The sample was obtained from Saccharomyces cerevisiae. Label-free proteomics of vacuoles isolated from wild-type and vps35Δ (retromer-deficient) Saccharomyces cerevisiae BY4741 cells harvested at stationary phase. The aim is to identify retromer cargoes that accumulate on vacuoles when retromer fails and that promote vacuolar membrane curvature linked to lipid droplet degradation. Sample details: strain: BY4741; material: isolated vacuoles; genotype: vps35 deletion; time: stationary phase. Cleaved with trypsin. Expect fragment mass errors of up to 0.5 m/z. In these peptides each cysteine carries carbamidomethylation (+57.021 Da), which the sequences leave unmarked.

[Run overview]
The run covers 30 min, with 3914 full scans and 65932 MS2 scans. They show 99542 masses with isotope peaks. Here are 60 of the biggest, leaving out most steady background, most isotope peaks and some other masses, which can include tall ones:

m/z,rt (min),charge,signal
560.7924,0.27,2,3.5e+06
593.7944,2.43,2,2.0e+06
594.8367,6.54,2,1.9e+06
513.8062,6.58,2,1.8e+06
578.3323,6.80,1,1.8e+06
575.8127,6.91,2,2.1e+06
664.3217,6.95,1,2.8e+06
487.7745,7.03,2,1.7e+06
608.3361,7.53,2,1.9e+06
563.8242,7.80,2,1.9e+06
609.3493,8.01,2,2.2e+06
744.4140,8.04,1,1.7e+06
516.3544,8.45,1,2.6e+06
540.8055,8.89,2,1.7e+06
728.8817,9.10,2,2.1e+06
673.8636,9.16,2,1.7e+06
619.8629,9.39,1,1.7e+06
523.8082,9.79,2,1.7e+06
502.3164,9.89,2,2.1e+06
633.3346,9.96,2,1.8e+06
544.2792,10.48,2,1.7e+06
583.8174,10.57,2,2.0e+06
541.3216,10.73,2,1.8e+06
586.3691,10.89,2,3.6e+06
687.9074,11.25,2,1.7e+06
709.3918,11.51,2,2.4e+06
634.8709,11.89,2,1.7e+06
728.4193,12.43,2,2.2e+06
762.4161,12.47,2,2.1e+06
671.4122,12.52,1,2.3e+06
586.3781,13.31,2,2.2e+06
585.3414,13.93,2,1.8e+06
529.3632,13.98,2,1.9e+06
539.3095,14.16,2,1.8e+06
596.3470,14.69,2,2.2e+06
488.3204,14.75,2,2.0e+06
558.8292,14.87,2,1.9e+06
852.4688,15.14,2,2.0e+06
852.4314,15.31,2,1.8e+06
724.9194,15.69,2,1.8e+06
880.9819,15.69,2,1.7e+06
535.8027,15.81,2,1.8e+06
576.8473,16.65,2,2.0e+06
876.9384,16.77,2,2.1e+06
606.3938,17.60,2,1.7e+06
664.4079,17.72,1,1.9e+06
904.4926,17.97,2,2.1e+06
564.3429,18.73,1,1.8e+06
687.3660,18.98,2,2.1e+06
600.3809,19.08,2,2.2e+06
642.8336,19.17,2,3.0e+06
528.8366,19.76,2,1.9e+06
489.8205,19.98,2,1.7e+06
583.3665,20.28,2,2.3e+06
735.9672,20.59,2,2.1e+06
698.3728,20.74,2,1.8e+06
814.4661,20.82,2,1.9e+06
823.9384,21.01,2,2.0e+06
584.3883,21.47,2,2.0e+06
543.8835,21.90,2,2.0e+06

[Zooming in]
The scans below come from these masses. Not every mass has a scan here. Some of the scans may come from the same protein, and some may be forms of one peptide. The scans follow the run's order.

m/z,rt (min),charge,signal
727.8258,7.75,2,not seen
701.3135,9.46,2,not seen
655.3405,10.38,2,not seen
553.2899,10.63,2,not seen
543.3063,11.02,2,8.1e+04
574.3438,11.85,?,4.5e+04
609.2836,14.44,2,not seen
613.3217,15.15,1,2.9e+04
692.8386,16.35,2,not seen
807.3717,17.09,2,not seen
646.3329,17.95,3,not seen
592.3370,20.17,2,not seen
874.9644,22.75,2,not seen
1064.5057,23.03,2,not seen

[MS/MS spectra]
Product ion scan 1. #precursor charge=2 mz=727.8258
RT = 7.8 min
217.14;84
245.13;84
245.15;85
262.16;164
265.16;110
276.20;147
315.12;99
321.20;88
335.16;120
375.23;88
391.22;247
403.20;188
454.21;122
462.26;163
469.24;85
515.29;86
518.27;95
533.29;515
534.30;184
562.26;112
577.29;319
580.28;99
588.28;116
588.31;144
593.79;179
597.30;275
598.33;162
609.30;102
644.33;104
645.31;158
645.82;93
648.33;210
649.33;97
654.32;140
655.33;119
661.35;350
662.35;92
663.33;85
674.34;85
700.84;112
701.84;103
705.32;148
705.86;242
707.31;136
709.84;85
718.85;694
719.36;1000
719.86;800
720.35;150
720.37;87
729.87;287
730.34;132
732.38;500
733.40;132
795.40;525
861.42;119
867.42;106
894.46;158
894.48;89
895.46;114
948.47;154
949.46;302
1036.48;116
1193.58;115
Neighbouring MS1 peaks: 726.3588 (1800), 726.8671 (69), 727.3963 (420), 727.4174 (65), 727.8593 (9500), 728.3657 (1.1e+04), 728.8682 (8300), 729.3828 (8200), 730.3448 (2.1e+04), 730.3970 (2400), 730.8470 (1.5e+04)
Interpretation: FNTGSSEAQAADEK (almost certain, 99%)
From: SEH-associated protein 4 (SEA4, P38164)
Assignments:
y2	276.20
y3	391.22
y4	462.26
y5	533.29
y6	661.35
y7	732.38
y8	861.42
y9	948.47
y10^2+	518.27
y12	1193.58
y12^2+	597.30
y13^2+	654.32
b2	262.16
y5-H2O	515.29
y6-NH3	644.33
b2-NH3	245.15
b4-NH3	403.20
b6-NH3	577.29
b7-H2O	705.32
a3	335.16
a9	894.46
a11	1036.48
p-H2O^2+	718.85
y5 iso1	534.30
y6 iso1	662.35
y7 iso1	733.40

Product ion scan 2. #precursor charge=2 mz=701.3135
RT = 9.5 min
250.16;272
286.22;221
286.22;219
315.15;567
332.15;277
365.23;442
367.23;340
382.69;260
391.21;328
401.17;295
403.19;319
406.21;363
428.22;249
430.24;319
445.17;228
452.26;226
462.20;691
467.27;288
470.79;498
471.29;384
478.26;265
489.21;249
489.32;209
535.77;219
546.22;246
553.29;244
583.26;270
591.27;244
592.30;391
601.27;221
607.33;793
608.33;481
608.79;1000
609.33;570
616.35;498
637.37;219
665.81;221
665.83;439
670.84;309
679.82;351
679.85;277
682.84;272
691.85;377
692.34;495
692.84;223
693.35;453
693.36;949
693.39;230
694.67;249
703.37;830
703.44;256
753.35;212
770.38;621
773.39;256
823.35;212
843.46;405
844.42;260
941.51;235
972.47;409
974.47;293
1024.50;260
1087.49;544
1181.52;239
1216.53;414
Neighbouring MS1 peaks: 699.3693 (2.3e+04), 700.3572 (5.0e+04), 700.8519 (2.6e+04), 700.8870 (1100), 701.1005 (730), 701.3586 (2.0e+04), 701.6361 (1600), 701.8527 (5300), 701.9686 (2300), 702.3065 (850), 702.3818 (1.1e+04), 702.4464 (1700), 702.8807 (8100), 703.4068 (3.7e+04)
Interpretation: unidentified

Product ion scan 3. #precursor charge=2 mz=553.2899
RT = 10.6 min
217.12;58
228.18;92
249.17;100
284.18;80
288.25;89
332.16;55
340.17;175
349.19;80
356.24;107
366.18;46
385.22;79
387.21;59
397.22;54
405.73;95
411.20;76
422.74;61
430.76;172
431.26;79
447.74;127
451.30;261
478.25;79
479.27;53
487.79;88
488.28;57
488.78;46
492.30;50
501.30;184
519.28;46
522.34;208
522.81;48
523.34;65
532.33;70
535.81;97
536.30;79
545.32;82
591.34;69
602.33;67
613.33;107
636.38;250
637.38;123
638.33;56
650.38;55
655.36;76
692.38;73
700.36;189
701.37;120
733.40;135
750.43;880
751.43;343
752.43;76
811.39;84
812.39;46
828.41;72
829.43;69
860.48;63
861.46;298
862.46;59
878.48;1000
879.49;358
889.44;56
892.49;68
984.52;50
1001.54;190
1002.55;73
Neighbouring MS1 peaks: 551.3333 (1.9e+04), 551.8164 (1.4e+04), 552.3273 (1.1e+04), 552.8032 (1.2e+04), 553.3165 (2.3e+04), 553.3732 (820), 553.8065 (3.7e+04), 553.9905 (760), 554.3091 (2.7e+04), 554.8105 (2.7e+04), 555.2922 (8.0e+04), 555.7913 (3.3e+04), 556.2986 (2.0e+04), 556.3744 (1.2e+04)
Interpretation: NLQNNAYIR (almost certain, 99%)
From: SEH-associated protein 4 (SEA4, P38164)
Assignments:
y2	288.25
y3	451.30
y4	522.34
y5	636.38
y6	750.43
y7	878.48
b2	228.18
b3	356.24
b6	655.36
y6-NH3	733.40
y7-H2O	860.48
y7-NH3	861.46
y6 iso1	751.43
y7-NH3 iso1	862.46
y7 iso1	879.49

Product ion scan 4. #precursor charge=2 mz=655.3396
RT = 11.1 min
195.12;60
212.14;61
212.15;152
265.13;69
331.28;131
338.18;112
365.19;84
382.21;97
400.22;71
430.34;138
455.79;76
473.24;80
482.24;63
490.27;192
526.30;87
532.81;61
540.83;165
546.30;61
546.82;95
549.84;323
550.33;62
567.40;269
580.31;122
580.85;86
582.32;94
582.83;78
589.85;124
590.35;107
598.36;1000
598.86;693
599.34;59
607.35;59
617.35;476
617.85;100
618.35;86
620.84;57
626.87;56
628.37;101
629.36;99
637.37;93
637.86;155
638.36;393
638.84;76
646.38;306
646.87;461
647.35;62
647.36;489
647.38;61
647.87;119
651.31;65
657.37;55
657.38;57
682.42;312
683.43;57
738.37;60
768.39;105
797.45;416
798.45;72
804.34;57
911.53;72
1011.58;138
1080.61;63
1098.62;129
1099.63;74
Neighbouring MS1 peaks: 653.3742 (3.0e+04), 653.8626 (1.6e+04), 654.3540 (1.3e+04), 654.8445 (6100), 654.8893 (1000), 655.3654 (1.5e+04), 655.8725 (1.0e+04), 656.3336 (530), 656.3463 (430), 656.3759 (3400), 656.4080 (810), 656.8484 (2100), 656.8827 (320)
Interpretation: NPSTLDDHVLAK (almost certain, 99%)
From: Protein PAM1 (PAM1, P37304)
Assignments:
y3	331.28
y4	430.34
y5	567.40
y6	682.42
y7	797.45
y8^2+	455.79
y9	1011.58
y10	1098.62
y10^2+	549.84
y11^2+	598.36
b2	212.15
b4	400.22
b6	628.37
b9^2+	490.27
b10^2+	546.82
b11^2+	582.32
y5-NH3	550.33
y10-H2O	1080.61
y10-H2O^2+	540.83
b2-NH3	195.12
b4-H2O	382.21
p-H2O^2+	646.38
y6 iso1	683.43
y7 iso1	798.45
y10 iso1	1099.63

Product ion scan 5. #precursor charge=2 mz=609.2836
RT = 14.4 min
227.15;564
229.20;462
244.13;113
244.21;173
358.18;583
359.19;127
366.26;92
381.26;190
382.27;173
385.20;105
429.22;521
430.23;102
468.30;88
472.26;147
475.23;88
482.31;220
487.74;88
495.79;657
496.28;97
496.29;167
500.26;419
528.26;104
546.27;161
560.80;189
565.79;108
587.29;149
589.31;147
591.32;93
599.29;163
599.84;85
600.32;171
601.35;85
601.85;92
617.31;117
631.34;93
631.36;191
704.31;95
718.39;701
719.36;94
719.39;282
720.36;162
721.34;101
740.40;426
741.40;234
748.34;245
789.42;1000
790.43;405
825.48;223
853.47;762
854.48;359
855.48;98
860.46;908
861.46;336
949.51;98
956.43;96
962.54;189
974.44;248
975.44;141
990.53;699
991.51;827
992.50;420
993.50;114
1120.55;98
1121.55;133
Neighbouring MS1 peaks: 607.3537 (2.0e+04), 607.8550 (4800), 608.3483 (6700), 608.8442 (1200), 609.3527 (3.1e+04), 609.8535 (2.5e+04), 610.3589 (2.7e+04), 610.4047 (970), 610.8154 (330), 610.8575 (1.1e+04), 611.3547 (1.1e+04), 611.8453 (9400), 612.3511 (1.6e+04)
Interpretation: PEMAASYSHPK (almost certain, 99%)
From: Spermidine synthase SPE3 (SPE3, Q12074)
Assignments:
y2	244.21
y3	381.26
y4	468.30
y5	631.36
y6	718.39
y7	789.42
y8	860.46
y9	991.51
y9^2+	496.29
y10	1120.55
y10^2+	560.80
b2	227.15
b3	358.18
b4	429.22
b5	500.26
b6	587.29
b9	974.44
b5-H2O	482.31
b9-H2O	956.43
a5	472.26
p-H2O^2+	600.32
b3 iso1	359.19
b4 iso1	430.23
y6 iso1	719.36
y7 iso1	790.43
y8 iso1	861.46
b9 iso1	975.44
y9 iso1	992.50

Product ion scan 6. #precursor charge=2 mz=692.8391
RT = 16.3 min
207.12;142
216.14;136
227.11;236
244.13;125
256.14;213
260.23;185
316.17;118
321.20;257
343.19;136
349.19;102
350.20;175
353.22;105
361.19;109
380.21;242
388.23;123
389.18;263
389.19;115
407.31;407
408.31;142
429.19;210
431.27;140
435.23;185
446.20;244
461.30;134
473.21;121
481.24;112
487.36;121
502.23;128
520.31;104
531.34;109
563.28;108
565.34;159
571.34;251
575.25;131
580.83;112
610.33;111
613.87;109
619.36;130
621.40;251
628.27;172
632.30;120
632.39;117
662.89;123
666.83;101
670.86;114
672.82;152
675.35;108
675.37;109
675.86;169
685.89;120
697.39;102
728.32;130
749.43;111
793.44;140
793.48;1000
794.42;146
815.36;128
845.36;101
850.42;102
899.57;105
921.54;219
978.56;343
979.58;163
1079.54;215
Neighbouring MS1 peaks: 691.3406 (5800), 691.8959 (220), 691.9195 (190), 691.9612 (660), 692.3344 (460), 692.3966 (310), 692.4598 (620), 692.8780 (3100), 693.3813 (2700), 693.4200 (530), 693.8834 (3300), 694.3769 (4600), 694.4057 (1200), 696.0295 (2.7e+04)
Interpretation: ENYGQTADVFLK (almost certain, 99%)
From: Phosphoglucomutase 1 (PGM1, P33401)
Assignments:
y2	260.23
y3	407.31
y5	621.40
y7	793.48
y8	921.54
y8^2+	461.30
y9	978.56
y10^2+	571.34
b2	244.13
b2-NH3	227.11
b3-H2O	389.18
b4-H2O	446.20
b5-NH3	575.25
b6-H2O	675.35
a2	216.14
y3 iso1	408.31
y7 iso1	794.42
y9 iso1	979.58

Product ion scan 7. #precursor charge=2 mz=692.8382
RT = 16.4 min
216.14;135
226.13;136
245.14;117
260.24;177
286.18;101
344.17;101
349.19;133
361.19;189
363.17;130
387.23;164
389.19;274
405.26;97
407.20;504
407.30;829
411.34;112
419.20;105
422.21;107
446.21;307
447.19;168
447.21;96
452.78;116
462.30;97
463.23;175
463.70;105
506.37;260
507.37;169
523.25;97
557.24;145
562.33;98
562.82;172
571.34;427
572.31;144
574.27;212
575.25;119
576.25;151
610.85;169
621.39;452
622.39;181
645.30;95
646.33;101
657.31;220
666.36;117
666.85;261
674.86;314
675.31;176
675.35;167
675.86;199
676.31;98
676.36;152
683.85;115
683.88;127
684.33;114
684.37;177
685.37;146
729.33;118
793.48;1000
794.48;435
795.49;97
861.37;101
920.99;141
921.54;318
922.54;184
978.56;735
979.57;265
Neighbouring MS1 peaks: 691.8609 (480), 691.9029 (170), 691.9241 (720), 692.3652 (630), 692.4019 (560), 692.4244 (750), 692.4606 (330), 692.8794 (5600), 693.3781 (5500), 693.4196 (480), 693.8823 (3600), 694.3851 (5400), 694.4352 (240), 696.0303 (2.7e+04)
The same precursor as scan 6 and at about the same time. The peaks in common include that scan's y2, y3, y5, y7, y8, y9 and y10^2+.
Interpretation: ENYGQTADVFLK (almost certain, 99%)
From: Phosphoglucomutase 1 (PGM1, P33401)
Assignments:
y2	260.24
y3	407.30
y4	506.37
y5	621.39
y7	793.48
y8	921.54
y9	978.56
y10^2+	571.34
b3	407.20
b2-H2O	226.13
b3-H2O	389.19
b4-H2O	446.21
b5-H2O	574.27
b6-H2O	675.31
b8-H2O	861.37
a2	216.14
p-H2O^2+	683.88
y5 iso1	622.39
y7 iso1	794.48
y8 iso1	922.54
y9 iso1	979.57

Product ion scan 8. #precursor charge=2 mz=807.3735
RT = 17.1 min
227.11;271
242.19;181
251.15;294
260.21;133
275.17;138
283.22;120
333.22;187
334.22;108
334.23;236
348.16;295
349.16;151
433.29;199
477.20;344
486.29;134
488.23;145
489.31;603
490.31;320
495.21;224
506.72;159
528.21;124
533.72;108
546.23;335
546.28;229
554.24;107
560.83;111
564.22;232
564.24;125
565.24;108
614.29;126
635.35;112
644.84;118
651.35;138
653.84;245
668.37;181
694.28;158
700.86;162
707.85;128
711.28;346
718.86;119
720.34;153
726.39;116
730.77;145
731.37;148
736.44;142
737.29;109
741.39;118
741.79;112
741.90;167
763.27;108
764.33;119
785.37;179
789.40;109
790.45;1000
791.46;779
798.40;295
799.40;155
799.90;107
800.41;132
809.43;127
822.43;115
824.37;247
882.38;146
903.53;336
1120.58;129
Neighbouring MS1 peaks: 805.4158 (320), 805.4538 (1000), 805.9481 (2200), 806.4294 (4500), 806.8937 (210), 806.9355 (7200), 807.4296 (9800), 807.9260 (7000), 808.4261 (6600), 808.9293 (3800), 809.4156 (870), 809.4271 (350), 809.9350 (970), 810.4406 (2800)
Interpretation: DYSESEIGMIGVGEK (more likely than not, 75%)
From: SEH-associated protein 4 (SEA4, P38164), if the peptide is right
Assignments:
y3	333.22
y5	489.31
y8	790.45
y9	903.53
y13^2+	668.37
b4	495.21
b6	711.28
b7	824.37
b3-H2O	348.16
b4-H2O	477.20
b5-H2O	564.22
a2	251.15
a5	554.24
p-H2O^2+	798.40

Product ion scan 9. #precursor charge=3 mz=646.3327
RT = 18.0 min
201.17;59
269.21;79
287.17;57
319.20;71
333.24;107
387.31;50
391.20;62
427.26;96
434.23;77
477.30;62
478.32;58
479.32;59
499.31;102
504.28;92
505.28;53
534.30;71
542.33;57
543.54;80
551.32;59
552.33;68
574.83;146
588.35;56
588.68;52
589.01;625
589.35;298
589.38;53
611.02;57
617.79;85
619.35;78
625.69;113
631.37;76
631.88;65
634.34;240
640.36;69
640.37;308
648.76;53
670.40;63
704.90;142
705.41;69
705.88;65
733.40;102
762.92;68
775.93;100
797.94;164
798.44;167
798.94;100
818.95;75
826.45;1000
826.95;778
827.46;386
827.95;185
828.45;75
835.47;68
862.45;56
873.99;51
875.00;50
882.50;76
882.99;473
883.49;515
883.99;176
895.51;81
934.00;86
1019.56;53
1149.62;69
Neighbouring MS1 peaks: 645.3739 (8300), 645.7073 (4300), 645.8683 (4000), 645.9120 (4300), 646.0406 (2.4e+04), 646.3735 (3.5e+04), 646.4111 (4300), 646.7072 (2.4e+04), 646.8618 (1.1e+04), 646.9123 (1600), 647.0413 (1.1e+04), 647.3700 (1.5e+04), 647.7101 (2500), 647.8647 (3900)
Interpretation: no peptide assigned

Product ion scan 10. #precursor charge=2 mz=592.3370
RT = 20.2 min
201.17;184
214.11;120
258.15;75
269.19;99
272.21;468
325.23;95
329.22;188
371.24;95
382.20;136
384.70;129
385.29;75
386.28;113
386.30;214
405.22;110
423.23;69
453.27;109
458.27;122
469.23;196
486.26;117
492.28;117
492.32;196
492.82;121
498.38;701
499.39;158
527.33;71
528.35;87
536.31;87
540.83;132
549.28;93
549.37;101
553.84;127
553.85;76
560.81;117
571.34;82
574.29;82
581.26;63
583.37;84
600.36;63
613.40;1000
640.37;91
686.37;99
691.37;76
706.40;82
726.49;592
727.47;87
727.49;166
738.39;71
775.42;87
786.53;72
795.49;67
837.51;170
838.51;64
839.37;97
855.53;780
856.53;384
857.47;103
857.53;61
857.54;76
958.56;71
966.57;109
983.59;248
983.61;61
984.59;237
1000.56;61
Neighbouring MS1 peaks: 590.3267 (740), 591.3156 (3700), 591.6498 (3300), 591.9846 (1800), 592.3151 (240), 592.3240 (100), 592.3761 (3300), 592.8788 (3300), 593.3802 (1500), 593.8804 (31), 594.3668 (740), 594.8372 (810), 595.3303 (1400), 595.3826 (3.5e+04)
Interpretation: SLQELDLLPR (almost certain, 99%)
From: UBX domain-containing protein 6 (UBX6, P47049)
Assignments:
y2	272.21
y3	385.29
y4	498.38
y5	613.40
y6	726.49
y7	855.53
y8	983.59
y8^2+	492.32
b2	201.17
b3	329.22
b4	458.27
b5	571.34
b6	686.37
y7-H2O	837.51
y8-NH3	966.57
p-H2O^2+	583.37
y4 iso1	499.39
y6 iso1	727.47
y7 iso1	856.53

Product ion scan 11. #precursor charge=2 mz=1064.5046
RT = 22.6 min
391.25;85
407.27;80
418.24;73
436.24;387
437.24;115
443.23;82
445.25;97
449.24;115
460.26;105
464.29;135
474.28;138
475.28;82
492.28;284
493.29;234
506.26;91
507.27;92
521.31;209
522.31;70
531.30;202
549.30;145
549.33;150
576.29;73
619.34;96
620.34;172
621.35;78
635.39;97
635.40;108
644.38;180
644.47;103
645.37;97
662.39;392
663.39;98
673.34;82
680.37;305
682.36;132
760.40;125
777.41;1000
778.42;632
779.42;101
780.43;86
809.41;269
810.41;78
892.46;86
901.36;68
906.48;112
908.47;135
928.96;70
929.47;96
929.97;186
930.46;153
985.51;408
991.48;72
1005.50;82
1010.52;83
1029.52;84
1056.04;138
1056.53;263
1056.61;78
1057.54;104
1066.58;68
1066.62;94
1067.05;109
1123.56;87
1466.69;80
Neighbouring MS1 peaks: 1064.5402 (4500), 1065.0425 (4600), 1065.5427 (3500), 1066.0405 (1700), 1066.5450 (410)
Interpretation: ASLGYGLDPMNTVEMIDSSK (highly likely, 90%)
From: SEH-associated protein 4 (SEA4, P38164)
Assignments:
y4	436.24
y6	680.37
y7	809.41
y8	908.47
y10	1123.56
y13	1466.69
y17^2+	928.96
y18^2+	985.51
b5	492.28
b7	662.39
b8	777.41
b10	1005.50
y4-H2O	418.24
y9-H2O	991.48
b5-H2O	474.28
b7-H2O	644.38
a5	464.29
a6	521.31
b6-H2O or y5-H2O	531.30
y5 or b6	549.30
y4 iso1	437.24
b7 iso1	663.39
b8 iso1	778.42
y7 iso1	810.41

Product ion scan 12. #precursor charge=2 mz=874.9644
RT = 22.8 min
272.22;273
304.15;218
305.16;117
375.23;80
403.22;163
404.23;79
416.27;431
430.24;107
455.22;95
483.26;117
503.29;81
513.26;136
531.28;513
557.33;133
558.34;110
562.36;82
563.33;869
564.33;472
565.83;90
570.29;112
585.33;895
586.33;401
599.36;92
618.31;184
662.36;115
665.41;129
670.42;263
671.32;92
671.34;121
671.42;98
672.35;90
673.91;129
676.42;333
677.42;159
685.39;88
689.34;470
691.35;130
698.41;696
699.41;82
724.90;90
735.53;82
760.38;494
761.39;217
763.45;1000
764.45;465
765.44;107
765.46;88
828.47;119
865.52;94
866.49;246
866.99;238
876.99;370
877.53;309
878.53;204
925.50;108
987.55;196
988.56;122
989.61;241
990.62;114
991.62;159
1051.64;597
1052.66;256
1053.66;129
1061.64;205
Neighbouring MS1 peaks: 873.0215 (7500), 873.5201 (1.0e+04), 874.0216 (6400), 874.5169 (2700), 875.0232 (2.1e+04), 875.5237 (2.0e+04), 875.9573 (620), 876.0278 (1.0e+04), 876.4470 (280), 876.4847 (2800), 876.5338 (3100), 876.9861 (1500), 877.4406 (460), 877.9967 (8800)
Interpretation: TSDVQSAALISIFGSPR (almost certain, 99%)
From: SEH-associated protein 4 (SEA4, P38164)
Assignments:
y2	272.22
y4	416.27
y5	563.33
y6	676.42
y7	763.45
y9	989.61
y13^2+	673.91
b3	304.15
b4	403.22
b5	531.28
b6	618.31
b7	689.34
b8	760.38
b5-H2O	513.26
a4	375.23
a5	503.29
y6 iso1	677.42
b8 iso1	761.39
y7 iso1	764.45
y9 iso1	990.62

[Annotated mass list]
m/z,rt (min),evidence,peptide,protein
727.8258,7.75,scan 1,FNTGSSEAQAADEK,SEA4
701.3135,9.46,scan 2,no label,-
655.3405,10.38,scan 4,NPSTLDDHVLAK,PAM1
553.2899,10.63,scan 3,NLQNNAYIR,SEA4
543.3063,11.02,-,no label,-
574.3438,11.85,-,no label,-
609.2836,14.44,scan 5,PEMAASYSHPK,SPE3
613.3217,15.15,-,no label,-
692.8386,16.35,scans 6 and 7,ENYGQTADVFLK,PGM1
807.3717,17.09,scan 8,DYSESEIGMIGVGEK (uncertain),"SEA4, if the peptide is right"
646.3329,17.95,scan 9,no label,-
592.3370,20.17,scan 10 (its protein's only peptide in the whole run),SLQELDLLPR,UBX6 (rests on one peptide)
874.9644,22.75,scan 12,TSDVQSAALISIFGSPR,SEA4
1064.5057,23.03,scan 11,ASLGYGLDPMNTVEMIDSSK,SEA4

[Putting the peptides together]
- Scans 1, 3, 11 and 12: 4 peptides of SEH-associated protein 4 (SEA4, P38164). These scans cover residues 515-543, 807-823 and 923-936 of its 1038 residues. Scan 8 may belong here too.